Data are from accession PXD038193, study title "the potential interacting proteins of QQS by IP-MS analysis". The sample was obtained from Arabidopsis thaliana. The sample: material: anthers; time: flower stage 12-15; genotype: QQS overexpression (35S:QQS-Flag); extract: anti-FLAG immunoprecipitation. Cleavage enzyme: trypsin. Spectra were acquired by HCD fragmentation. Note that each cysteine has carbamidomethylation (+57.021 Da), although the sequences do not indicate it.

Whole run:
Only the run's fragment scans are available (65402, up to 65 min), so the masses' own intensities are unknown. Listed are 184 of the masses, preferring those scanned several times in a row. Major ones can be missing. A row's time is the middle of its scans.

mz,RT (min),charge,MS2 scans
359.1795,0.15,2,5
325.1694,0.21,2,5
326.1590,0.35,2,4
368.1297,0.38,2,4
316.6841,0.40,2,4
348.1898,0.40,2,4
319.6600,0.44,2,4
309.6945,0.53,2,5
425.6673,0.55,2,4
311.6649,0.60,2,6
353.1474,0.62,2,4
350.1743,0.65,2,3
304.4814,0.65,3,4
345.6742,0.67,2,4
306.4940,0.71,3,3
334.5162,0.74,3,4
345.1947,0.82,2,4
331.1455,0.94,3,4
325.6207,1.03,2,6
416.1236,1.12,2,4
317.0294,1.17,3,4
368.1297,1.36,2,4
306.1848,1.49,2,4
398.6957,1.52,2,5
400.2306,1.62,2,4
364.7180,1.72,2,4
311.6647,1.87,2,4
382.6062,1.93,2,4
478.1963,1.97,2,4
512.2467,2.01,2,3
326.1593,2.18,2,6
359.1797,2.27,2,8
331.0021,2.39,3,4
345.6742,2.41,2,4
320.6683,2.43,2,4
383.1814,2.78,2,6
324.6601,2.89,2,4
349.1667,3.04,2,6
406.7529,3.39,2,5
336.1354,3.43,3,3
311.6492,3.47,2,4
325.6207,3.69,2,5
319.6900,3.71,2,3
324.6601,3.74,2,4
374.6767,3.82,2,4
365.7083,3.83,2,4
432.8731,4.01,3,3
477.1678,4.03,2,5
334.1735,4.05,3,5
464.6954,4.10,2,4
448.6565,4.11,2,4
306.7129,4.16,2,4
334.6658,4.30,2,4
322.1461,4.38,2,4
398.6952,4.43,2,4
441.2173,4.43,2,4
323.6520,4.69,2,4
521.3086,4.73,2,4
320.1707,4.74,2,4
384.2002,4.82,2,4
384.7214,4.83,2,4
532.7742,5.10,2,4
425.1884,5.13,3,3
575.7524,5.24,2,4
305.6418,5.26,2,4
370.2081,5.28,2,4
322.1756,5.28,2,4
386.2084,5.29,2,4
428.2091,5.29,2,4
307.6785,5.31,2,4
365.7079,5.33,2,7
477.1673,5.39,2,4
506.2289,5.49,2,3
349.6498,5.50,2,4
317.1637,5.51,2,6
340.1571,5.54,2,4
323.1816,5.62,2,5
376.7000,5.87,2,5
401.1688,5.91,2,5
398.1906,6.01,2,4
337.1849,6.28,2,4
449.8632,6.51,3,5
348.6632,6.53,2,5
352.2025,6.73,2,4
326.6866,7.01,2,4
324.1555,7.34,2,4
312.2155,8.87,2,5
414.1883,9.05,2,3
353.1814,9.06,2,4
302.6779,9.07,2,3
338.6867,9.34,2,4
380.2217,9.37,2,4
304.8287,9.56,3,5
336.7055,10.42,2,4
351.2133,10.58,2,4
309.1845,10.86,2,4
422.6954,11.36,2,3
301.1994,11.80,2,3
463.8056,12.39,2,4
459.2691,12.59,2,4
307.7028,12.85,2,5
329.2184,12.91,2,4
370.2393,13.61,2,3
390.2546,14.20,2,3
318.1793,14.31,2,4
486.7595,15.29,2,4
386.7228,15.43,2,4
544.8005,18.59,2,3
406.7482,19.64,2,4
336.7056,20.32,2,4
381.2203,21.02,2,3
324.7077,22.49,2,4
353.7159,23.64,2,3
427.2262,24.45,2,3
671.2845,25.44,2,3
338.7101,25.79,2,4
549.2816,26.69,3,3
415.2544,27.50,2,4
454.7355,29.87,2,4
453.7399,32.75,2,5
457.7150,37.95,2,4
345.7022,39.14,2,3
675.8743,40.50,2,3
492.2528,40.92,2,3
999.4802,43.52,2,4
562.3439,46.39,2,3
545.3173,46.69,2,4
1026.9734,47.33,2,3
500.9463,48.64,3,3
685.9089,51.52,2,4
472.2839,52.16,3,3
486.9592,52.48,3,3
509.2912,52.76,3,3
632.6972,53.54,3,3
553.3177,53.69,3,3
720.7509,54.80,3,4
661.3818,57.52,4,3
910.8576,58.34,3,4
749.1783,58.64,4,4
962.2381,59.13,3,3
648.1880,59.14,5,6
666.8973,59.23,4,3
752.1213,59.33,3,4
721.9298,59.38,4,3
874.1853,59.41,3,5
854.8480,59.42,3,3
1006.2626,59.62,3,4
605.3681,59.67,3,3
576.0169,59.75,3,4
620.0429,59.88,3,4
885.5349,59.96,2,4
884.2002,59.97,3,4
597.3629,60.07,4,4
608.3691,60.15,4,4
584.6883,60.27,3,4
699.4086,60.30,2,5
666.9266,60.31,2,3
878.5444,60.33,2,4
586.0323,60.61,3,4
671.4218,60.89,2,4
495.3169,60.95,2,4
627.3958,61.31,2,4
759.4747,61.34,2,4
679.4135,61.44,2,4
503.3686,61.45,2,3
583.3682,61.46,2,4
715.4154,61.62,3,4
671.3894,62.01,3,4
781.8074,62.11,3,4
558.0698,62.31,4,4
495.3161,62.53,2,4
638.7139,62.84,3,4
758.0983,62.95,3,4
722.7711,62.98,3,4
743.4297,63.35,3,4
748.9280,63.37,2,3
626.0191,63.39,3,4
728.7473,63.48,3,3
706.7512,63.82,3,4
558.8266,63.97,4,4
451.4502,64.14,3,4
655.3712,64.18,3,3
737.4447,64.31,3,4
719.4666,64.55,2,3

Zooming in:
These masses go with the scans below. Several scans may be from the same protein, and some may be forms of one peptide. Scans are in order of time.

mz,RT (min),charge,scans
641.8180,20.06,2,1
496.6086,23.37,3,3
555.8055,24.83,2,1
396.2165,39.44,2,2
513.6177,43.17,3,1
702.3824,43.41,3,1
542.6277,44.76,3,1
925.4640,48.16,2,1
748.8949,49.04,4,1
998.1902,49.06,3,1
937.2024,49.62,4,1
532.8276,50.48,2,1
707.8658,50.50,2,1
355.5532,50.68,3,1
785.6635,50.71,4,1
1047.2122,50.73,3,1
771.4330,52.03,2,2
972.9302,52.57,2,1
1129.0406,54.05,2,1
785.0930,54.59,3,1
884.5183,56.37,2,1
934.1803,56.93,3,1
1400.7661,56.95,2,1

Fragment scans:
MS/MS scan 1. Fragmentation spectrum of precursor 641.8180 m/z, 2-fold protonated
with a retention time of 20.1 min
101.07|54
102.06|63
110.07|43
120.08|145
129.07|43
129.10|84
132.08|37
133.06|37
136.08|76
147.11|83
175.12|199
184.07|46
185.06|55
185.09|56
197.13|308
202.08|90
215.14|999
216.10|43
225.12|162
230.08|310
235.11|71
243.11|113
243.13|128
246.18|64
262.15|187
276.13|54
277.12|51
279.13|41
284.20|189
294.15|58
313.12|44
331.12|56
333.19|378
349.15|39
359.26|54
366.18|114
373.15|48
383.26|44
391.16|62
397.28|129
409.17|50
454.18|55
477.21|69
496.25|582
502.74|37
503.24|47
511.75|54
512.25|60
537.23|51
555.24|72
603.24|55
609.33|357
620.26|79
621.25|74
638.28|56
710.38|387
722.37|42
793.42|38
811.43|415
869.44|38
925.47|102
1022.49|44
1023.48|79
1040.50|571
Candidate: ELDNTTLYASR (very strong)
Protein: Lipoxygenase 2, chloroplastic (LOX2, P38418) (or a close relative)
Interpreted peaks:
| m/z | ion |
|---|---|
| 175.12 | y1 |
| 262.15 | y2 |
| 333.19 | y3 |
| 496.25 | y4 |
| 609.33 | y5 |
| 710.38 | y6 |
| 811.43 | y7 |
| 925.47 | y8 |
| 1040.50 | y9 |
| 243.13 | b2 |
| 793.42 | y7-H2O |
| 1022.49 | y9-H2O |
| 1023.48 | y9-NH3 |
| 511.75 | y9-H2O²⁺ |
| 512.25 | y9-NH3²⁺ |
| 225.12 | b2-H2O |
| 555.24 | b5-H2O |
| 102.06 | a1 |
| 215.14 | a2 |
| 202.08 | int DN-CO |
| 216.10 | int NT |
| 230.08 | int DN |
| 235.11 | int YA |
| 313.12 | int DNT-H2O |
| 331.12 | int DNT |
| 136.08 | imm(Y) |

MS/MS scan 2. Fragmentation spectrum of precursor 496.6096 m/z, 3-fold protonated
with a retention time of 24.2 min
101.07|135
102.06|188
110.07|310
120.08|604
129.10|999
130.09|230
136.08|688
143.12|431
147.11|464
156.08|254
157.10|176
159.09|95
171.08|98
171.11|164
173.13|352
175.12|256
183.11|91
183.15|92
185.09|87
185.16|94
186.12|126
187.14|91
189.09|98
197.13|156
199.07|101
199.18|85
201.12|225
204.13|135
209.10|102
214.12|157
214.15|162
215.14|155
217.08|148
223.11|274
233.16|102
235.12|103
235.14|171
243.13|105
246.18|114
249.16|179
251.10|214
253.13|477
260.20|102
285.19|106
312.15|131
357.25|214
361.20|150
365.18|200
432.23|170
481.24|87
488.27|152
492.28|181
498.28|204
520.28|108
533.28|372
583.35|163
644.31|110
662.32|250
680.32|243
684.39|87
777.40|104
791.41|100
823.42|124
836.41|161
Candidate: KSYLPSQTPEPLK (strong)
Protein: Lipoxygenase 2, chloroplastic (LOX2, P38418)
Interpreted peaks:
| m/z | ion |
|---|---|
| 147.11 | y1 |
| 260.20 | y2 |
| 357.25 | y3 |
| 583.35 | y5 |
| 684.39 | y6 |
| 492.28 | b4 |
| 129.10 | y1-H2O |
| 130.09 | y1-NH3 |
| 101.07 | imm(Q) |
| 102.06 | imm(E) |
| 136.08 | imm(Y) |

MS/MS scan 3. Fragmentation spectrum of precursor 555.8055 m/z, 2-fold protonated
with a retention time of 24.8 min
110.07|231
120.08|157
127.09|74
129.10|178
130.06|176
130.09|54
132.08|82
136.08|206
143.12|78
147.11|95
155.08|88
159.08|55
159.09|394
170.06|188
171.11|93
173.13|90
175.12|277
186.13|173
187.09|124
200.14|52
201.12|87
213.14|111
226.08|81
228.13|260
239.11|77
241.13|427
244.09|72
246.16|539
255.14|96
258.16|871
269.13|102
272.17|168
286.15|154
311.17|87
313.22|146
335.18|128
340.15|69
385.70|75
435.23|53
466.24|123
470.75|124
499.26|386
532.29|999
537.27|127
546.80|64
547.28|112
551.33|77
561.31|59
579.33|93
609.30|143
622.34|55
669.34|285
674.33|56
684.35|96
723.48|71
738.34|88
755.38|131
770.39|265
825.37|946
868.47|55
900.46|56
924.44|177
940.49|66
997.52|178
Candidate: IGGLTHPYPR (very strong)
Protein: Lipoxygenase 2, chloroplastic (LOX2, P38418)
Interpreted peaks:
| m/z | ion |
|---|---|
| 175.12 | y1 |
| 272.17 | y2 |
| 435.23 | y3 |
| 532.29 | y4 |
| 669.34 | y5 |
| 335.18 | y5²⁺ |
| 770.39 | y6 |
| 385.70 | y6²⁺ |
| 940.49 | y8 |
| 470.75 | y8²⁺ |
| 997.52 | y9 |
| 499.26 | y9²⁺ |
| 171.11 | b2 |
| 228.13 | b3 |
| 579.33 | b6 |
| 255.14 | y2-NH3 |
| 561.31 | b6-H2O |
| 143.12 | a2 |
| 200.14 | a3 |
| 551.33 | a6 |
| 546.80 | prec-H2O²⁺ |
| 110.07 | imm(H) |
| 136.08 | imm(Y) |

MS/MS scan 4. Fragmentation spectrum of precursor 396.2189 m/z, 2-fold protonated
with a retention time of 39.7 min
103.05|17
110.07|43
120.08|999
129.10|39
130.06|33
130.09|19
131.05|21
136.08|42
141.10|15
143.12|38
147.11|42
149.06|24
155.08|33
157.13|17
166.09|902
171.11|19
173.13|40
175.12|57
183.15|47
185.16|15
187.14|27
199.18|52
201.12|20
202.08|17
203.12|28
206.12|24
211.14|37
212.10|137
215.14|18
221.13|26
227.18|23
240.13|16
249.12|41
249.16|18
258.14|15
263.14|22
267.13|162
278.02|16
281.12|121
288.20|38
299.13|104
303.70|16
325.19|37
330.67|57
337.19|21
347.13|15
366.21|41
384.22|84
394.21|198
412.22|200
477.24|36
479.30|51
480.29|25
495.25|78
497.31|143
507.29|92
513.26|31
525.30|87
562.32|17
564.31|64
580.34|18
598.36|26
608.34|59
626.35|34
Candidate: LPGGSITF (weak); else LPGGSLTF (weak)
I/L variants: identical fragment masses.
Protein: Lipoxygenase 2, chloroplastic (LOX2, P38418)
Interpreted peaks (top candidate):
| m/z | ion |
|---|---|
| 166.09 | y1 |
| 267.13 | y2 |
| 211.14 | b2 |
| 325.19 | b4 |
| 412.22 | b5 |
| 525.30 | b6 |
| 626.35 | b7 |
| 249.12 | y2-H2O |
| 394.21 | b5-H2O |
| 507.29 | b6-H2O |
| 608.34 | b7-H2O |
| 183.15 | a2 |
| 384.22 | a5 |
| 497.31 | a6 |
| 598.36 | a7 |
| 155.08 | int PG |
| 173.13 | int SI-CO |
| 187.14 | int IT-CO |
| 201.12 | int SI |
| 202.08 | int GGS |
| 212.10 | int PGG |
| 215.14 | int IT |
| 258.14 | int GSI |
| 299.13 | int PGGS |
| 513.26 | int PGGSIT |
| 120.08 | imm(F) |

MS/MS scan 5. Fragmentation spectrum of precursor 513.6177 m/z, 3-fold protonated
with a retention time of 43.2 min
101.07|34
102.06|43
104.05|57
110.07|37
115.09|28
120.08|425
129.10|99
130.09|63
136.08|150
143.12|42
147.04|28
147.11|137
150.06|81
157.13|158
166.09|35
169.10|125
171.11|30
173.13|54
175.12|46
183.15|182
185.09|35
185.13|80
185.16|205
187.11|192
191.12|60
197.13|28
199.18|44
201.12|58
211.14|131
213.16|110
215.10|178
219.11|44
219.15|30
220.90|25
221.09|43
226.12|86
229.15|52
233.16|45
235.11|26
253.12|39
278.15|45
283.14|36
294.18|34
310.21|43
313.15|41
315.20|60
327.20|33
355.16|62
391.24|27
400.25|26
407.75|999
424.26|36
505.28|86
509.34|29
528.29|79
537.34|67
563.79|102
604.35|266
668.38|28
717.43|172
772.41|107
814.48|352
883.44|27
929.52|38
Candidate: VLLSPQEPFPHFK (strong)
Protein: Lipoxygenase 2, chloroplastic (LOX2, P38418)
Interpreted peaks:
| m/z | ion |
|---|---|
| 147.11 | y1 |
| 294.18 | y2 |
| 528.29 | y4 |
| 772.41 | y6 |
| 563.79 | y9²⁺ |
| 213.16 | b2 |
| 129.10 | y1-H2O |
| 130.09 | y1-NH3 |
| 883.44 | y7-H2O |
| 185.16 | a2 |
| 313.15 | int SPQ |
| 355.16 | int PQE |
| 101.07 | imm(Q) |
| 102.06 | imm(E) |
| 110.07 | imm(H) |
| 120.08 | imm(F) |

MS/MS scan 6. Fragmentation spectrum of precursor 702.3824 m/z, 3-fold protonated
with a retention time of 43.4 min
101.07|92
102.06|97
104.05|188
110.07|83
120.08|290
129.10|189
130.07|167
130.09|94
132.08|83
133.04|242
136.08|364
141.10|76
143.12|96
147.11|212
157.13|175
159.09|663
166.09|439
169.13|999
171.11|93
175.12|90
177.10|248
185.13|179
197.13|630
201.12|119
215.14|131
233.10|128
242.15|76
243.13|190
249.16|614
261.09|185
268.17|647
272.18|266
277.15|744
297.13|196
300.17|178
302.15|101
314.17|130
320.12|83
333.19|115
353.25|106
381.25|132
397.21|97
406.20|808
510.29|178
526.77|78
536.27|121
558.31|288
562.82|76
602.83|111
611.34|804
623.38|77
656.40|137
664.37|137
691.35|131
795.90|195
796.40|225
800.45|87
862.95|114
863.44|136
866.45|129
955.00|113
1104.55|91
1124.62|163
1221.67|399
Candidate: PVAIELTCPPNINKPQWK (very strong)
Protein: Lipoxygenase 2, chloroplastic (LOX2, P38418)
Interpreted peaks:
| m/z | ion |
|---|---|
| 147.11 | y1 |
| 333.19 | y2 |
| 558.31 | y4 |
| 800.45 | y6 |
| 1124.62 | y9 |
| 562.82 | y9²⁺ |
| 1221.67 | y10 |
| 611.34 | y10²⁺ |
| 691.35 | y11²⁺ |
| 862.95 | y14²⁺ |
| 955.00 | y16²⁺ |
| 197.13 | b2 |
| 268.17 | b3 |
| 381.25 | b4 |
| 510.29 | b5 |
| 623.38 | b6 |
| 129.10 | y1-H2O |
| 130.09 | y1-NH3 |
| 602.83 | y10-NH3²⁺ |
| 866.45 | b8-H2O |
| 169.13 | a2 |
| 353.25 | a4 |
| 143.12 | int VA-CO |
| 157.13 | int AI-CO |
| 171.11 | int VA |
| 185.13 | int AI |
| 215.14 | int LT |
| 243.13 | int IE |
| 314.17 | int AIE |
| 101.07 | imm(Q) |
| 102.06 | imm(E) |
| 133.04 | imm(C(cam)) |
| 159.09 | imm(W) |
| 863.44 | y14²⁺+i |

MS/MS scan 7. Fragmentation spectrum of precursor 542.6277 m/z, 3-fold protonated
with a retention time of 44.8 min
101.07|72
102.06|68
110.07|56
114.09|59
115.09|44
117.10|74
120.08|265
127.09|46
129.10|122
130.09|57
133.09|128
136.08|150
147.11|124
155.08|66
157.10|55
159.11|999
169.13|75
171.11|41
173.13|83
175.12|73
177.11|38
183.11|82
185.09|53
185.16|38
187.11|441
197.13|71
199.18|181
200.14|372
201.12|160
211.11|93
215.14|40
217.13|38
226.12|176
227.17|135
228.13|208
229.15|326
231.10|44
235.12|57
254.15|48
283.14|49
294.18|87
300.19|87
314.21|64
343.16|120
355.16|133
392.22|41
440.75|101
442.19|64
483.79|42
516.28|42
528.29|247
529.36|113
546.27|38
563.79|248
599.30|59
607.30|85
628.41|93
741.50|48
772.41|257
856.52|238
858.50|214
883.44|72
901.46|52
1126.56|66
Relative to scan 5, this peptide measures about 87.03 Da heavier. The peaks in common include that scan's y1, y2, y4, y6 and y9²⁺. Shifted by that mass: that scan's b2 to 300.19 (b3 here).
Candidate: SVLLSPQEPFPHFK (very strong)
Protein: Lipoxygenase 2, chloroplastic (LOX2, P38418)
Interpreted peaks:
| m/z | ion |
|---|---|
| 147.11 | y1 |
| 294.18 | y2 |
| 528.29 | y4 |
| 772.41 | y6 |
| 901.46 | y7 |
| 1126.56 | y9 |
| 563.79 | y9²⁺ |
| 607.30 | y10²⁺ |
| 187.11 | b2 |
| 300.19 | b3 |
| 129.10 | y1-H2O |
| 130.09 | y1-NH3 |
| 883.44 | y7-H2O |
| 159.11 | a2 |
| 314.21 | int LLS |
| 355.16 | int PQE |
| 442.19 | int SPQE |
| 101.07 | imm(Q) |
| 102.06 | imm(E) |
| 110.07 | imm(H) |
| 120.08 | imm(F) |

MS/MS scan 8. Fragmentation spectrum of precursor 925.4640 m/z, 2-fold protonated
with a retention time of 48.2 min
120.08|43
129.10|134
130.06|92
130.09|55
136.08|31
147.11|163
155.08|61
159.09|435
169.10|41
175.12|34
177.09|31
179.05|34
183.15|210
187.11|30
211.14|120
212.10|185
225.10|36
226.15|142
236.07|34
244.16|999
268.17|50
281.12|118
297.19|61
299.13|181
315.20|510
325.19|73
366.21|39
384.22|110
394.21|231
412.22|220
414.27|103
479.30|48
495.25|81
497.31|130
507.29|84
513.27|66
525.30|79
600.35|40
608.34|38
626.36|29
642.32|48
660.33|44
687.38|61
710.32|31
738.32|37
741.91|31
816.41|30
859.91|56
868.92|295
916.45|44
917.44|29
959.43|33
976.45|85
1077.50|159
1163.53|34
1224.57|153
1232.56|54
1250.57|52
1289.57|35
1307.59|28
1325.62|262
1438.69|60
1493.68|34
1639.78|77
Candidate: LPGGSITFTCESWVAPK (weak); else LPGGSLTFTCESWVAPK (weak)
I/L variants: identical fragment masses.
Protein: Lipoxygenase 2, chloroplastic (LOX2, P38418)
Interpreted peaks (top candidate):
| m/z | ion |
|---|---|
| 147.11 | y1 |
| 244.16 | y2 |
| 315.20 | y3 |
| 414.27 | y4 |
| 600.35 | y5 |
| 687.38 | y6 |
| 816.41 | y7 |
| 976.45 | y8 |
| 1077.50 | y9 |
| 1224.57 | y10 |
| 1325.62 | y11 |
| 1438.69 | y12 |
| 1639.78 | y15 |
| 868.92 | y16²⁺ |
| 211.14 | b2 |
| 268.17 | b3 |
| 325.19 | b4 |
| 412.22 | b5 |
| 525.30 | b6 |
| 1163.53 | b11 |
| 1250.57 | b12 |
| 129.10 | y1-H2O |
| 130.09 | y1-NH3 |
| 226.15 | y2-H2O |
| 297.19 | y3-H2O |
| 959.43 | y8-NH3 |
| 1307.59 | y11-H2O |
| 859.91 | y16-H2O²⁺ |
| 394.21 | b5-H2O |
| 507.29 | b6-H2O |
| 608.34 | b7-H2O |
| 1232.56 | b12-H2O |
| 183.15 | a2 |
| 384.22 | a5 |
| 497.31 | a6 |
| 916.45 | prec-H2O²⁺ |
| 155.08 | int PG |
| 169.10 | int AP |
| 212.10 | int PGG |
| 299.13 | int PGGS |
| 513.27 | int PGGSIT |
| 120.08 | imm(F) |
| 159.09 | imm(W) |

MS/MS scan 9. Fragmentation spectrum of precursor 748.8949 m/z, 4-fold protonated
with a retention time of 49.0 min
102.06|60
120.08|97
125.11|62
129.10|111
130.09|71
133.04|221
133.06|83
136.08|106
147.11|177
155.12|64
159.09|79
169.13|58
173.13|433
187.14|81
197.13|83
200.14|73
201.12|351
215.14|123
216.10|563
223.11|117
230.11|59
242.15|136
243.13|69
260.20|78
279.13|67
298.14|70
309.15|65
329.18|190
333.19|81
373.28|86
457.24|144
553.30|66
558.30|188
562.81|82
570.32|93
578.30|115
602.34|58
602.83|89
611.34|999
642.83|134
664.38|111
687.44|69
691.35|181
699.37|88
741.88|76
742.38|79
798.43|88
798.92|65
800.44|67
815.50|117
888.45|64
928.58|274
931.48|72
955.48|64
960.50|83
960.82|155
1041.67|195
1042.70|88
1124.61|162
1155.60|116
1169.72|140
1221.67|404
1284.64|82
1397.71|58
Relative to scan 6, this peptide measures about 887.43 Da heavier. Recurring here: that scan's y2, y4, y6, y9, y9²⁺, y10, y10²⁺ and y11²⁺. Shifted by that mass: that scan's b3 to 1155.60 (b11 here), b5 to 1397.71 (b13 here).
Candidate: LSDDSTLRPVAIELTCPPNINKPQWK (very strong)
Protein: Lipoxygenase 2, chloroplastic (LOX2, P38418)
Interpreted peaks:
| m/z | ion |
|---|---|
| 147.11 | y1 |
| 333.19 | y2 |
| 558.30 | y4 |
| 800.44 | y6 |
| 1124.61 | y9 |
| 562.81 | y9²⁺ |
| 1221.67 | y10 |
| 611.34 | y10²⁺ |
| 691.35 | y11²⁺ |
| 741.88 | y12²⁺ |
| 931.48 | y24³⁺ |
| 960.50 | y25³⁺ |
| 201.12 | b2 |
| 888.45 | b8 |
| 1155.60 | b11 |
| 578.30 | b11²⁺ |
| 1397.71 | b13 |
| 699.37 | b13²⁺ |
| 129.10 | y1-H2O |
| 130.09 | y1-NH3 |
| 602.83 | y10-NH3²⁺ |
| 298.14 | b3-H2O |
| 173.13 | a2 |
| 169.13 | int PV-CO |
| 187.14 | int TL-CO |
| 197.13 | int PV |
| 215.14 | int TL |
| 243.13 | int IE |
| 309.15 | int PPN |
| 664.38 | int PPNINK |
| 102.06 | imm(E) |
| 133.04 | imm(C(cam)) |
| 159.09 | imm(W) |
| 742.38 | y12²⁺+i |

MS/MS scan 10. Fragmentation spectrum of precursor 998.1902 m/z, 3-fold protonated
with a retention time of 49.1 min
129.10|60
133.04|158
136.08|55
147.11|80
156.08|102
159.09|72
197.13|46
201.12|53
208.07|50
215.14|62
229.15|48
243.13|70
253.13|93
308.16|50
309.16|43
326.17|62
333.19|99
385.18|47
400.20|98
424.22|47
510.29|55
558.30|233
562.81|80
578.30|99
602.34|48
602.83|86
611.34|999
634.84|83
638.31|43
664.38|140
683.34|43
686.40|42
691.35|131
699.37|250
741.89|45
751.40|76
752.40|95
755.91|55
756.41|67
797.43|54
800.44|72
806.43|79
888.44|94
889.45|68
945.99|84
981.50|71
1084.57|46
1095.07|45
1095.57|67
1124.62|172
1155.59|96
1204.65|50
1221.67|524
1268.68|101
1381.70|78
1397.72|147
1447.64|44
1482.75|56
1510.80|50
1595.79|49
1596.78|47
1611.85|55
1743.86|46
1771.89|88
Same neutral mass as scan 9, in a different charge state and at about the same time. Shared peaks include that scan's y4, y6, y9, y9²⁺, y10, y10²⁺, y11²⁺ and y12²⁺.
Candidate: LSDDSTLRPVAIELTCPPNINKPQWK (very strong)
Protein: Lipoxygenase 2, chloroplastic (LOX2, P38418)
Interpreted peaks:
| m/z | ion |
|---|---|
| 147.11 | y1 |
| 333.19 | y2 |
| 558.30 | y4 |
| 686.40 | y5 |
| 800.44 | y6 |
| 1124.62 | y9 |
| 562.81 | y9²⁺ |
| 1221.67 | y10 |
| 611.34 | y10²⁺ |
| 1381.70 | y11 |
| 691.35 | y11²⁺ |
| 1482.75 | y12 |
| 741.89 | y12²⁺ |
| 201.12 | b2 |
| 888.44 | b8 |
| 1084.57 | b10 |
| 1155.59 | b11 |
| 578.30 | b11²⁺ |
| 1268.68 | b12 |
| 634.84 | b12²⁺ |
| 1397.72 | b13 |
| 699.37 | b13²⁺ |
| 1510.80 | b14 |
| 755.91 | b14²⁺ |
| 1611.85 | b15 |
| 806.43 | b15²⁺ |
| 1771.89 | b16 |
| 129.10 | y1-H2O |
| 1204.65 | y10-NH3 |
| 602.83 | y10-NH3²⁺ |
| 797.43 | b15-H2O²⁺ |
| 197.13 | int PV |
| 215.14 | int TL |
| 243.13 | int IE |
| 309.16 | int PPN |
| 510.29 | int PVAIE |
| 664.38 | int PPNINK |
| 133.04 | imm(C(cam)) |
| 159.09 | imm(W) |
| 756.41 | b14²⁺+i |

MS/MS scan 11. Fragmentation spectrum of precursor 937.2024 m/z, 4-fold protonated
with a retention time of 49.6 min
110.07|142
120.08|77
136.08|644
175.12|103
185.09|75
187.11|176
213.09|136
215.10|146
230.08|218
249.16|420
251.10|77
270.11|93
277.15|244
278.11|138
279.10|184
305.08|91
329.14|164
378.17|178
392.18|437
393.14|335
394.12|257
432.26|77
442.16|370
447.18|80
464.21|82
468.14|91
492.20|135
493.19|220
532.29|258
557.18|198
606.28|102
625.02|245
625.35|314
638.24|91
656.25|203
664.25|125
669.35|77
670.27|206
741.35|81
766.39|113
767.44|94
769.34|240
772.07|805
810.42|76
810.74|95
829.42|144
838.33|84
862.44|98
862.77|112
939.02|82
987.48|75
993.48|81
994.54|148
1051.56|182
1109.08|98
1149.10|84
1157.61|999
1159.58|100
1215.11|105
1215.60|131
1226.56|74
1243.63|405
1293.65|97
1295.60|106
Compared with scan 3, the neutral mass is about 2635.18 Da heavier. Shared peaks include that scan's y1, y4 and y5.
Candidate: IYDYDVYNDVGDPDNDPELARPVIGGLTHPYPR (very strong)
Protein: Lipoxygenase 2, chloroplastic (LOX2, P38418)
Interpreted peaks:
| m/z | ion |
|---|---|
| 175.12 | y1 |
| 532.29 | y4 |
| 669.35 | y5 |
| 767.44 | y14²⁺ |
| 625.02 | y17³⁺ |
| 994.54 | y18²⁺ |
| 1051.56 | y19²⁺ |
| 1109.08 | y20²⁺ |
| 1157.61 | y21²⁺ |
| 772.07 | y21³⁺ |
| 1215.11 | y22²⁺ |
| 810.42 | y22³⁺ |
| 1243.63 | y23²⁺ |
| 829.42 | y23³⁺ |
| 862.44 | y24³⁺ |
| 277.15 | b2 |
| 392.18 | b3 |
| 670.27 | b5 |
| 769.34 | b6 |
| 1149.10 | y21-NH3²⁺ |
| 249.16 | a2 |
| 741.35 | a6 |
| 185.09 | int DP-CO |
| 187.11 | int DV-CO |
| 213.09 | int DP |
| 215.10 | int DV |
| 230.08 | int ND |
| 251.10 | int YD-CO |
| 270.11 | int GDP |
| 278.11 | int YN |
| 279.10 | int YD |
| 329.14 | int NDV |
| 378.17 | int YDV |
| 393.14 | int YND |
| 394.12 | int DYD |
| 442.16 | int DPDN |
| 492.20 | int DVYN |
| 493.19 | int DYDV |
| 557.18 | int YDYD |
| 110.07 | imm(H) |
| 136.08 | imm(Y) |
| 625.35 | y17³⁺+i |

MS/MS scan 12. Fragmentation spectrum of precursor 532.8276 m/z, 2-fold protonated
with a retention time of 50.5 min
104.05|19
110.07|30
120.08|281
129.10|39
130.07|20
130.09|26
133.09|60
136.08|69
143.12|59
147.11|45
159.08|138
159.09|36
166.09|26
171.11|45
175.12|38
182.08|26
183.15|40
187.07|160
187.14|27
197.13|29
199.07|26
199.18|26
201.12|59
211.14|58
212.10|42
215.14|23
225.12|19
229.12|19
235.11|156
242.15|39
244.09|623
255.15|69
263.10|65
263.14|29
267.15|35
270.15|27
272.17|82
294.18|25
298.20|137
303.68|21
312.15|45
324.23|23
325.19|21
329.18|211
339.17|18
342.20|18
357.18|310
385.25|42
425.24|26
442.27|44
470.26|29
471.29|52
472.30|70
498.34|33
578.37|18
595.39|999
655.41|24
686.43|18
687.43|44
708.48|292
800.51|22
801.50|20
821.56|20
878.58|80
Candidate: DAGLLPLLPR (very strong)
Protein: Lipoxygenase 2, chloroplastic (LOX2, P38418)
Interpreted peaks:
| m/z | ion |
|---|---|
| 175.12 | y1 |
| 272.17 | y2 |
| 385.25 | y3 |
| 498.34 | y4 |
| 595.39 | y5 |
| 298.20 | y5²⁺ |
| 708.48 | y6 |
| 821.56 | y7 |
| 878.58 | y8 |
| 187.07 | b2 |
| 244.09 | b3 |
| 357.18 | b4 |
| 470.26 | b5 |
| 255.15 | y2-NH3 |
| 578.37 | y5-NH3 |
| 339.17 | b4-H2O |
| 159.08 | a2 |
| 329.18 | a4 |
| 442.27 | a5 |
| 143.12 | int GL-CO |
| 171.11 | int GL |
| 183.15 | int LP-CO |
| 211.14 | int LP |
| 242.15 | int AGL |
| 324.23 | int LLP |

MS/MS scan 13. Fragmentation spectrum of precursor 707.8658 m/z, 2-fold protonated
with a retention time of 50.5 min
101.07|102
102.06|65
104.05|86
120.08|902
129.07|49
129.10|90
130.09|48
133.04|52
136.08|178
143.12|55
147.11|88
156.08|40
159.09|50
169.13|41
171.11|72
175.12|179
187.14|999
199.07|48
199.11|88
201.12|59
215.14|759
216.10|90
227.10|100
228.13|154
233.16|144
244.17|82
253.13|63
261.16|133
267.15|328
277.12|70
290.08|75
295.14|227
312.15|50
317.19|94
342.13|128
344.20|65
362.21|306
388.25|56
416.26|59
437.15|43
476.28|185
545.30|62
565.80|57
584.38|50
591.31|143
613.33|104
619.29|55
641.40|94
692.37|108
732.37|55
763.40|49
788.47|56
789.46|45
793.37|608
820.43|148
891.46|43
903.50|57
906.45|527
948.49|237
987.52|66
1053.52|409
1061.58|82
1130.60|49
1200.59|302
Candidate: TLFFLSDDSTLR (very strong)
Protein: Lipoxygenase 2, chloroplastic (LOX2, P38418)
Interpreted peaks:
| m/z | ion |
|---|---|
| 175.12 | y1 |
| 476.28 | y4 |
| 591.31 | y5 |
| 793.37 | y7 |
| 906.45 | y8 |
| 1053.52 | y9 |
| 1200.59 | y10 |
| 215.14 | b2 |
| 362.21 | b3 |
| 344.20 | b3-H2O |
| 187.14 | a2 |
| 201.12 | int LS |
| 233.16 | int LF-CO |
| 261.16 | int LF |
| 267.15 | int FF-CO |
| 295.14 | int FF |
| 120.08 | imm(F) |

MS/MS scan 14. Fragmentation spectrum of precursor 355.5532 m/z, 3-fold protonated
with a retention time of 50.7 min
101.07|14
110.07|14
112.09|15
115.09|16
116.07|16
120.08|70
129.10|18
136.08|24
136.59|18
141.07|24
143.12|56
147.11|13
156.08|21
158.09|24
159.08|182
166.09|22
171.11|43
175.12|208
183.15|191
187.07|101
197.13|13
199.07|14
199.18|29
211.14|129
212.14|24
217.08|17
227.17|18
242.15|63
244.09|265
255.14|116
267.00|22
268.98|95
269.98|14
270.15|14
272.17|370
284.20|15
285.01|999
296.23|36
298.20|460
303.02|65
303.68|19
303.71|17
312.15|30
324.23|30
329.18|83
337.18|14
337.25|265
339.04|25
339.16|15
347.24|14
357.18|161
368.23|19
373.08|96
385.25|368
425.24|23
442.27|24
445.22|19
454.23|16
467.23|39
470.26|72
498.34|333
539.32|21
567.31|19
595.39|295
Same neutral mass as scan 12, in a different charge state and at about the same time. Shared peaks include scan 12's b4, b5, y1, y2, y3, y4, y5 and y5²⁺.
Candidate: DAGLLPLLPR (very strong)
Protein: Lipoxygenase 2, chloroplastic (LOX2, P38418)
Interpreted peaks:
| m/z | ion |
|---|---|
| 175.12 | y1 |
| 272.17 | y2 |
| 136.59 | y2²⁺ |
| 385.25 | y3 |
| 498.34 | y4 |
| 595.39 | y5 |
| 298.20 | y5²⁺ |
| 187.07 | b2 |
| 244.09 | b3 |
| 357.18 | b4 |
| 470.26 | b5 |
| 567.31 | b6 |
| 158.09 | y1-NH3 |
| 255.14 | y2-NH3 |
| 368.23 | y3-NH3 |
| 339.16 | b4-H2O |
| 159.08 | a2 |
| 329.18 | a4 |
| 442.27 | a5 |
| 539.32 | a6 |
| 143.12 | int GL-CO |
| 171.11 | int GL |
| 183.15 | int LP-CO |
| 199.18 | int LL-CO |
| 211.14 | int LP |
| 227.17 | int LL |
| 242.15 | int AGL |
| 284.20 | int GLL |
| 324.23 | int LLP |
| 112.09 | imm(R-NH3) |

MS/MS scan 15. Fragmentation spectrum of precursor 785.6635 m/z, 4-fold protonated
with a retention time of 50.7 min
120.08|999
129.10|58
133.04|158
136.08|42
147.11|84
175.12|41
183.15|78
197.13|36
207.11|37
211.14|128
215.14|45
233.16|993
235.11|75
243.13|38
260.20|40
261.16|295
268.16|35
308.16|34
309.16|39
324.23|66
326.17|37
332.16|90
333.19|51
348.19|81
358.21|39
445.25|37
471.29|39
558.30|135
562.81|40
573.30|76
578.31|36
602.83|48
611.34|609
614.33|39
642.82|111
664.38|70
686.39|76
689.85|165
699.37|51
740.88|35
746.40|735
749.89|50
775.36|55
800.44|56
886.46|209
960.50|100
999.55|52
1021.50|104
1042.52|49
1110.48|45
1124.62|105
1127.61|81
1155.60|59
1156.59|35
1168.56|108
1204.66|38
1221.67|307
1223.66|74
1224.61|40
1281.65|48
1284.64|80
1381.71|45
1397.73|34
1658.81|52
Compared with scan 9, this peptide measures about 147.07 Da heavier. Shared peaks include that scan's y2, y4, y6, y9, y9²⁺, y10, y10²⁺ and y25³⁺. Shifted by that mass: that scan's b2 to 348.19 (b3 here).
Candidate: FLSDDSTLRPVAIELTCPPNINKPQWK (strong)
Protein: Lipoxygenase 2, chloroplastic (LOX2, P38418)
Interpreted peaks:
| m/z | ion |
|---|---|
| 147.11 | y1 |
| 333.19 | y2 |
| 558.30 | y4 |
| 686.39 | y5 |
| 800.44 | y6 |
| 1124.62 | y9 |
| 562.81 | y9²⁺ |
| 1221.67 | y10 |
| 611.34 | y10²⁺ |
| 1381.71 | y11 |
| 960.50 | y25³⁺ |
| 261.16 | b2 |
| 348.19 | b3 |
| 129.10 | y1-H2O |
| 1204.66 | y10-NH3 |
| 602.83 | y10-NH3²⁺ |
| 642.82 | b12-H2O²⁺ |
| 1397.73 | b13-H2O |
| 699.37 | b13-H2O²⁺ |
| 233.16 | a2 |
| 197.13 | int PV |
| 215.14 | int TL |
| 243.13 | int IE |
| 268.16 | int PVA |
| 309.16 | int PPN |
| 664.38 | int PPNINK |
| 120.08 | imm(F) |
| 133.04 | imm(C(cam)) |

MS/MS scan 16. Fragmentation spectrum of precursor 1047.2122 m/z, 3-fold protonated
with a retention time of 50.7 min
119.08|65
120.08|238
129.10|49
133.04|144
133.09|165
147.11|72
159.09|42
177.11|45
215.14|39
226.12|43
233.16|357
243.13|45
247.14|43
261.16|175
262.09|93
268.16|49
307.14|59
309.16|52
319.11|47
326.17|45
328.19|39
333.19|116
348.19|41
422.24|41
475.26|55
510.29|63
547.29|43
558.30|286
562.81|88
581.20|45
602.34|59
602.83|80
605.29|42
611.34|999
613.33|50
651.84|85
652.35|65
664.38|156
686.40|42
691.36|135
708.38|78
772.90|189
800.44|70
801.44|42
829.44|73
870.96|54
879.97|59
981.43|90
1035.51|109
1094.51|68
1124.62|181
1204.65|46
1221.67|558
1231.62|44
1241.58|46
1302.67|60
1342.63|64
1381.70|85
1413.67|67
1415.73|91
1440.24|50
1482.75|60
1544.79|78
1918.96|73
Same neutral mass as scan 15, at another charge and at about the same time. Recurring here: that scan's y4, y5, y6, y9, y9²⁺, y10, y10²⁺ and y11.
Candidate: FLSDDSTLRPVAIELTCPPNINKPQWK (very strong)
Protein: Lipoxygenase 2, chloroplastic (LOX2, P38418)
Interpreted peaks:
| m/z | ion |
|---|---|
| 147.11 | y1 |
| 333.19 | y2 |
| 558.30 | y4 |
| 686.40 | y5 |
| 800.44 | y6 |
| 1124.62 | y9 |
| 562.81 | y9²⁺ |
| 1221.67 | y10 |
| 611.34 | y10²⁺ |
| 1381.70 | y11 |
| 691.36 | y11²⁺ |
| 1482.75 | y12 |
| 1440.24 | y25²⁺ |
| 261.16 | b2 |
| 348.19 | b3 |
| 1035.51 | b9 |
| 1231.62 | b11 |
| 1302.67 | b12 |
| 651.84 | b12²⁺ |
| 708.38 | b13²⁺ |
| 1544.79 | b14 |
| 772.90 | b14²⁺ |
| 829.44 | b15²⁺ |
| 879.97 | b16²⁺ |
| 1918.96 | b17 |
| 129.10 | y1-H2O |
| 1204.65 | y10-NH3 |
| 602.83 | y10-NH3²⁺ |
| 870.96 | b16-H2O²⁺ |
| 233.16 | a2 |
| 215.14 | int TL |
| 226.12 | int PQ |
| 243.13 | int IE |
| 262.09 | int TC |
| 268.16 | int PVA |
| 309.16 | int PPN |
| 422.24 | int PPNI |
| 510.29 | int PVAIE |
| 664.38 | int PPNINK |
| 120.08 | imm(F) |
| 133.04 | imm(C(cam)) |
| 159.09 | imm(W) |

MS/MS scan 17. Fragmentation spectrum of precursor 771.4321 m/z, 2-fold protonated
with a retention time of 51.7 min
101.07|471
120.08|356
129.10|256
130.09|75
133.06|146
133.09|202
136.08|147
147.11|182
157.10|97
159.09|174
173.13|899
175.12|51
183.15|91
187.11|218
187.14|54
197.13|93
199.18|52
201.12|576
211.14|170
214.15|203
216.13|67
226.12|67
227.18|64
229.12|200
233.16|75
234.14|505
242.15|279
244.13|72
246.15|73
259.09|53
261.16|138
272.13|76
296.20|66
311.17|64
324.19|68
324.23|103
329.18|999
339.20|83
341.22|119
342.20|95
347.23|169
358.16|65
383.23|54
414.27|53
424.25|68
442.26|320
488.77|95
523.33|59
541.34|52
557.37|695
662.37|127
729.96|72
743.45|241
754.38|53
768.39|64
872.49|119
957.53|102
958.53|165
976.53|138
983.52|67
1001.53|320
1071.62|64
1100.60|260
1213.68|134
Candidate: SIQLVEEWPLISK (very strong)
Protein: Lipoxygenase 2, chloroplastic (LOX2, P38418)
Interpreted peaks:
| m/z | ion |
|---|---|
| 147.11 | y1 |
| 234.14 | y2 |
| 347.23 | y3 |
| 557.37 | y5 |
| 743.45 | y6 |
| 872.49 | y7 |
| 1001.53 | y8 |
| 1100.60 | y9 |
| 1213.68 | y10 |
| 201.12 | b2 |
| 329.18 | b3 |
| 442.26 | b4 |
| 541.34 | b5 |
| 129.10 | y1-H2O |
| 130.09 | y1-NH3 |
| 216.13 | y2-H2O |
| 983.52 | y8-H2O |
| 662.37 | y11-H2O²⁺ |
| 311.17 | b3-H2O |
| 424.25 | b4-H2O |
| 523.33 | b5-H2O |
| 173.13 | a2 |
| 414.27 | a4 |
| 183.15 | int PL-CO |
| 199.18 | int LI-CO |
| 211.14 | int PL |
| 214.15 | int IQ-CO |
| 227.18 | int LI |
| 229.12 | int VE |
| 242.15 | int IQ |
| 259.09 | int EE |
| 324.19 | int LVE-H2O |
| 324.23 | int PLI |
| 341.22 | int QLV |
| 342.20 | int LVE |
| 358.16 | int VEE |
| 101.07 | imm(Q) |
| 159.09 | imm(W) |

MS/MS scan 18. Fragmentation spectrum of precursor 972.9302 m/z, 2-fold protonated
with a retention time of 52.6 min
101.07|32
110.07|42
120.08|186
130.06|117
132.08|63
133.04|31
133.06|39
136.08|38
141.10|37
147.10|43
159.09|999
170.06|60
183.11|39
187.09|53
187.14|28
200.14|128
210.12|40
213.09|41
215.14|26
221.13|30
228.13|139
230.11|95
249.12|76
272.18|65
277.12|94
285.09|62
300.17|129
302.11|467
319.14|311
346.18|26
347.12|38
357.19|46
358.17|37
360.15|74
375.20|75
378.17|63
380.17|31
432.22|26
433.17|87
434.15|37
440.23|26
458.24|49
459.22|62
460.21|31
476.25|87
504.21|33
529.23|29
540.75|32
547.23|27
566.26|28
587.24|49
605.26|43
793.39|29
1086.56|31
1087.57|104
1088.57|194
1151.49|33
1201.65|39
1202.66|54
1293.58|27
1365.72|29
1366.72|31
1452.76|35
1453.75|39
Candidate: QVFTPGYDATSCWLWN (strong)
Protein: Lipoxygenase 2, chloroplastic (LOX2, P38418)
Interpreted peaks:
| m/z | ion |
|---|---|
| 133.06 | y1 |
| 319.14 | y2 |
| 432.22 | y3 |
| 228.13 | b2 |
| 375.20 | b3 |
| 476.25 | b4 |
| 793.39 | b7 |
| 302.11 | y2-NH3 |
| 210.12 | b2-H2O |
| 357.19 | b3-H2O |
| 358.17 | b3-NH3 |
| 458.24 | b4-H2O |
| 459.22 | b4-NH3 |
| 101.07 | a1 |
| 200.14 | a2 |
| 221.13 | int FT-CO |
| 249.12 | int FT |
| 272.18 | int WL-CO |
| 300.17 | int WL |
| 346.18 | int FTP |
| 347.12 | int CW |
| 433.17 | int PGYD |
| 434.15 | int SCW |
| 504.21 | int PGYDA |
| 547.23 | int SCWL |
| 605.26 | int PGYDAT |
| 120.08 | imm(F) |
| 133.04 | imm(C(cam)) |
| 136.08 | imm(Y) |
| 159.09 | imm(W) |

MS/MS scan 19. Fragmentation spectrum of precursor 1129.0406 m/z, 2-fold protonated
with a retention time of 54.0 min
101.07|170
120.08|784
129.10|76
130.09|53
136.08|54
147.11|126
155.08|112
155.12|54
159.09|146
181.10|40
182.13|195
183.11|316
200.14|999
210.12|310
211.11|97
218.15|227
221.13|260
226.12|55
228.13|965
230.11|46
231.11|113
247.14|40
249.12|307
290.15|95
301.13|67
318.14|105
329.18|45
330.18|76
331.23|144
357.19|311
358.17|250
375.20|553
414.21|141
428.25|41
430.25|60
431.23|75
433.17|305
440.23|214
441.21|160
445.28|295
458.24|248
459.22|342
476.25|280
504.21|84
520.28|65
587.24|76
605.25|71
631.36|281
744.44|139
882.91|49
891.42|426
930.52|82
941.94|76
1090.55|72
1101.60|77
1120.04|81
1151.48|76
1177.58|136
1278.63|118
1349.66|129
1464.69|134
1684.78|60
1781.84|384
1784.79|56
Against scan 18, the neutral mass is about 312.22 Da heavier. The peaks in common include that scan's b2, b3 and b4. Moved by the same mass: scan 18's y1 to 445.28 (y4 here), y2 to 631.36 (y5 here), y3 to 744.44 (y6 here).
Candidate: QVFTPGYDATSCWLWNLAK (very strong)
Protein: Lipoxygenase 2, chloroplastic (LOX2, P38418)
Interpreted peaks:
| m/z | ion |
|---|---|
| 147.11 | y1 |
| 218.15 | y2 |
| 331.23 | y3 |
| 445.28 | y4 |
| 631.36 | y5 |
| 744.44 | y6 |
| 930.52 | y7 |
| 1090.55 | y8 |
| 1177.58 | y9 |
| 1278.63 | y10 |
| 1349.66 | y11 |
| 1464.69 | y12 |
| 1684.78 | y14 |
| 1781.84 | y15 |
| 891.42 | y15²⁺ |
| 941.94 | y16²⁺ |
| 228.13 | b2 |
| 375.20 | b3 |
| 476.25 | b4 |
| 129.10 | y1-H2O |
| 130.09 | y1-NH3 |
| 428.25 | y4-NH3 |
| 882.91 | y15-NH3²⁺ |
| 210.12 | b2-H2O |
| 211.11 | b2-NH3 |
| 357.19 | b3-H2O |
| 358.17 | b3-NH3 |
| 458.24 | b4-H2O |
| 459.22 | b4-NH3 |
| 101.07 | a1 |
| 200.14 | a2 |
| 1120.04 | prec-H2O²⁺ |
| 155.08 | int PG |
| 221.13 | int FT-CO |
| 231.11 | int FT-H2O |
| 247.14 | int VF |
| 249.12 | int FT |
| 301.13 | int WN |
| 318.14 | int PGY |
| 433.17 | int PGYD |
| 504.21 | int PGYDA |
| 605.25 | int PGYDAT |
| 120.08 | imm(F) |
| 136.08 | imm(Y) |
| 159.09 | imm(W) |

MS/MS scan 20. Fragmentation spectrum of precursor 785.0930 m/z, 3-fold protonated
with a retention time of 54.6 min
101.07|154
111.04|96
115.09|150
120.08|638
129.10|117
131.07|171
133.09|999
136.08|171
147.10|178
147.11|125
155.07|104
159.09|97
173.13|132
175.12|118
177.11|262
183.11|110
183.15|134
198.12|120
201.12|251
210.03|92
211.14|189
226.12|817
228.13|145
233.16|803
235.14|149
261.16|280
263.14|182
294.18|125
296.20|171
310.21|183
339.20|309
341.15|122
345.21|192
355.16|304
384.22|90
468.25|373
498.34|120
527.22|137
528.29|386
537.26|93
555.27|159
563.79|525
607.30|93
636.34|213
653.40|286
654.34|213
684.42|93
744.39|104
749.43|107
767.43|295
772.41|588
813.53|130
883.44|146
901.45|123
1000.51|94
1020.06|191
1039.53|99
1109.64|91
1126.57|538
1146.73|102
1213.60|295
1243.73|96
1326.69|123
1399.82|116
Compared with scan 7, the neutral mass is about 727.40 Da heavier. Shared peaks include that scan's y1, y2, y4, y6, y7, y9, y9²⁺ and y10²⁺.
Candidate: IFPQIESVLLSPQEPFPHFK (strong)
Protein: Lipoxygenase 2, chloroplastic (LOX2, P38418)
Interpreted peaks:
| m/z | ion |
|---|---|
| 147.11 | y1 |
| 294.18 | y2 |
| 528.29 | y4 |
| 772.41 | y6 |
| 901.45 | y7 |
| 1126.57 | y9 |
| 563.79 | y9²⁺ |
| 1213.60 | y10 |
| 607.30 | y10²⁺ |
| 1326.69 | y11 |
| 261.16 | b2 |
| 129.10 | y1-H2O |
| 883.44 | y7-H2O |
| 555.27 | y9-NH3²⁺ |
| 233.16 | a2 |
| 339.20 | int PQI |
| 355.16 | int PQE |
| 468.25 | int PQIE |
| 101.07 | imm(Q) |
| 120.08 | imm(F) |

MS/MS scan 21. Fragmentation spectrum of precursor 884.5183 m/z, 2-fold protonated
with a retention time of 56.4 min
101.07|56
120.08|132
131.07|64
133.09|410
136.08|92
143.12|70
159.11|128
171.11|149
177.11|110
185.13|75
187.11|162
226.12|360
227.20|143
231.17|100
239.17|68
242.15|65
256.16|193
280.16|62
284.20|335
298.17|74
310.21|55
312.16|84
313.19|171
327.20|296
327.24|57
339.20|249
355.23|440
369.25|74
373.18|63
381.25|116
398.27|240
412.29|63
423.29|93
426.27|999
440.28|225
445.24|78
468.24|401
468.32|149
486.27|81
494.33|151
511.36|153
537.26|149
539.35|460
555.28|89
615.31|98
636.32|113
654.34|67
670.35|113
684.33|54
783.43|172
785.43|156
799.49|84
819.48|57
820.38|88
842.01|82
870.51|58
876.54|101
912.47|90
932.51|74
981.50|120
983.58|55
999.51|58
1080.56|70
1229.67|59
Candidate: AVLAALPSIFPQIESVL (very strong)
Protein: Lipoxygenase 2, chloroplastic (LOX2, P38418)
Interpreted peaks:
| m/z | ion |
|---|---|
| 231.17 | y2 |
| 785.43 | y7 |
| 932.51 | y8 |
| 1229.67 | y11 |
| 171.11 | b2 |
| 284.20 | b3 |
| 355.23 | b4 |
| 426.27 | b5 |
| 539.35 | b6 |
| 983.58 | b10 |
| 143.12 | a2 |
| 327.24 | a4 |
| 398.27 | a5 |
| 511.36 | a6 |
| 256.16 | int LAA |
| 280.16 | int LPS-H2O |
| 298.17 | int LPS |
| 339.20 | int PQI |
| 369.25 | int LAAL |
| 373.18 | int FPQ |
| 445.24 | int PSIF |
| 468.24 | int PQIE |
| 486.27 | int IFPQ |
| 555.28 | int PQIES |
| 654.34 | int PQIESV |
| 670.35 | int PSIFPQ |
| 101.07 | imm(Q) |
| 120.08 | imm(F) |

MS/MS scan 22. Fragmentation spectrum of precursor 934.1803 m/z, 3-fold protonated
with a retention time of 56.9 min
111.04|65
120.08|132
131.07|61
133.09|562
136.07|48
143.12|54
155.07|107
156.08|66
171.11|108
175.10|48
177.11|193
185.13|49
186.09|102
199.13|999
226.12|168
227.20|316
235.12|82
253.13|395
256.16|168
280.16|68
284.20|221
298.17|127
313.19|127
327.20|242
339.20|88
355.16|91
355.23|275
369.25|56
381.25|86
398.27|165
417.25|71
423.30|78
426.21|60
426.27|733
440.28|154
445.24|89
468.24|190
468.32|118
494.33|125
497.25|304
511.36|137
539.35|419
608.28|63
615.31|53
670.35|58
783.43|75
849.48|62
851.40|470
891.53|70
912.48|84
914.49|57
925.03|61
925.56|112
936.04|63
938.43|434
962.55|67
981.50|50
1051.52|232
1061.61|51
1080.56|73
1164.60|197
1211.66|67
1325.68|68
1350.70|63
Compared with scan 21, this peptide measures about 1032.50 Da heavier. The peaks in common include scan 21's b2, b3, b4, b5 and b6.
Candidate: AVLAALPSIFPQIESVLLSPQEPFPH (very strong)
Protein: Lipoxygenase 2, chloroplastic (LOX2, P38418)
Interpreted peaks:
| m/z | ion |
|---|---|
| 156.08 | y1 |
| 253.13 | y2 |
| 497.25 | y4 |
| 851.40 | y7 |
| 426.21 | y7²⁺ |
| 938.43 | y8 |
| 1051.52 | y9 |
| 1164.60 | y10 |
| 1350.70 | y12 |
| 171.11 | b2 |
| 284.20 | b3 |
| 355.23 | b4 |
| 426.27 | b5 |
| 539.35 | b6 |
| 235.12 | y2-H2O |
| 608.28 | y5-H2O |
| 143.12 | a2 |
| 398.27 | a5 |
| 511.36 | a6 |
| 185.13 | int LA |
| 226.12 | int PQ |
| 256.16 | int LAA |
| 280.16 | int LPS-H2O |
| 298.17 | int LPS |
| 339.20 | int PQI |
| 355.16 | int PQE |
| 369.25 | int LAAL |
| 445.24 | int PSIF |
| 468.24 | int PQIE |
| 670.35 | int PSIFPQ |
| 120.08 | imm(F) |

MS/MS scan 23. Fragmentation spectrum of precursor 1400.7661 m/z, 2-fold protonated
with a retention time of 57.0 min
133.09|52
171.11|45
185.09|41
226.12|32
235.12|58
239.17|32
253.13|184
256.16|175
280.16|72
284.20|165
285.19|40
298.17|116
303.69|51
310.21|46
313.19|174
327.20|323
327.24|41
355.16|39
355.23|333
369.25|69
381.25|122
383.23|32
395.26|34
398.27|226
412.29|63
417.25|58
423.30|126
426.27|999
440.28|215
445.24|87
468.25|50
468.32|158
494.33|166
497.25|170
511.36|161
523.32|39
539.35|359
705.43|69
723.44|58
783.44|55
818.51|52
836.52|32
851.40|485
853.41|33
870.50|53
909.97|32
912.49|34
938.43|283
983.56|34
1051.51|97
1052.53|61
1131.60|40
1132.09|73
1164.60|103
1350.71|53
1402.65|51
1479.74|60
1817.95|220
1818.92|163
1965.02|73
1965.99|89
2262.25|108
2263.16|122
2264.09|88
Same neutral mass as scan 22, in a different charge state and at about the same time. Shared peaks include that scan's b6, y2, y4, y7, y8, y9, y10 and y12.
Candidate: AVLAALPSIFPQIESVLLSPQEPFPH (very strong)
Protein: Lipoxygenase 2, chloroplastic (LOX2, P38418)
Interpreted peaks:
| m/z | ion |
|---|---|
| 253.13 | y2 |
| 497.25 | y4 |
| 851.40 | y7 |
| 938.43 | y8 |
| 1051.51 | y9 |
| 1164.60 | y10 |
| 1350.71 | y12 |
| 1479.74 | y13 |
| 1817.95 | y16 |
| 1965.02 | y17 |
| 1131.60 | y20²⁺ |
| 171.11 | b2 |
| 284.20 | b3 |
| 355.23 | b4 |
| 426.27 | b5 |
| 539.35 | b6 |
| 723.44 | b8 |
| 836.52 | b9 |
| 235.12 | y2-H2O |
| 705.43 | b8-H2O |
| 818.51 | b9-H2O |
| 327.24 | a4 |
| 398.27 | a5 |
| 511.36 | a6 |
| 185.09 | int PS |
| 226.12 | int PQ |
| 256.16 | int LAA |
| 280.16 | int LPS-H2O |
| 298.17 | int LPS |
| 355.16 | int PQE |
| 369.25 | int LAAL |
| 468.25 | int PQIE |
| 1132.09 | y20²⁺+i |

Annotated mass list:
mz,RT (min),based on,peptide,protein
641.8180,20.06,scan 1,ELDNTTLYASR,LOX2 (or a close relative)
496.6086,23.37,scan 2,KSYLPSQTPEPLK,LOX2
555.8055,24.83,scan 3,IGGLTHPYPR,LOX2
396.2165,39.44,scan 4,LPGGSITF (I or L uncertain),LOX2
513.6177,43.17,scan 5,VLLSPQEPFPHFK,LOX2
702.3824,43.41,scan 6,PVAIELTCPPNINKPQWK,LOX2
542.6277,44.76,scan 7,SVLLSPQEPFPHFK,LOX2
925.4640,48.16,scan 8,LPGGSITFTCESWVAPK (I or L uncertain),LOX2
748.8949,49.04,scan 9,LSDDSTLRPVAIELTCPPNINKPQWK,LOX2
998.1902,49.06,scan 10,LSDDSTLRPVAIELTCPPNINKPQWK,LOX2
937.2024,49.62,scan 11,IYDYDVYNDVGDPDNDPELARPVIGGLTHPYPR,LOX2
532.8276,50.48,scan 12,DAGLLPLLPR,LOX2
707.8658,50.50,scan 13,TLFFLSDDSTLR,LOX2
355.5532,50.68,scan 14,DAGLLPLLPR,LOX2
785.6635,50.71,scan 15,FLSDDSTLRPVAIELTCPPNINKPQWK,LOX2
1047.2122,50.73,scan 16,FLSDDSTLRPVAIELTCPPNINKPQWK,LOX2
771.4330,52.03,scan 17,SIQLVEEWPLISK,LOX2
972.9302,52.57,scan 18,QVFTPGYDATSCWLWN,LOX2
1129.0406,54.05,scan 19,QVFTPGYDATSCWLWNLAK,LOX2
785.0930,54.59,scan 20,IFPQIESVLLSPQEPFPHFK,LOX2
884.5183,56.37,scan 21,AVLAALPSIFPQIESVL,LOX2
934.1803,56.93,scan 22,AVLAALPSIFPQIESVLLSPQEPFPH,LOX2
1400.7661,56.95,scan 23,AVLAALPSIFPQIESVLLSPQEPFPH,LOX2

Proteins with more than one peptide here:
- Scans 1, 2, 3, 4, 5, 6, 7, 8, 9, 10, 11, 12, 13, 14, 15, 16, 17, 18, 19, 20, 21, 22 and 23: 19 peptides of Lipoxygenase 2, chloroplastic (LOX2, P38418). These scans cover residues 172-188, 201-213, 240-272, 315-342, 357-366, 412-424 and 479-538 of its 896 residues. 1 of the peptides could also come from a close relative.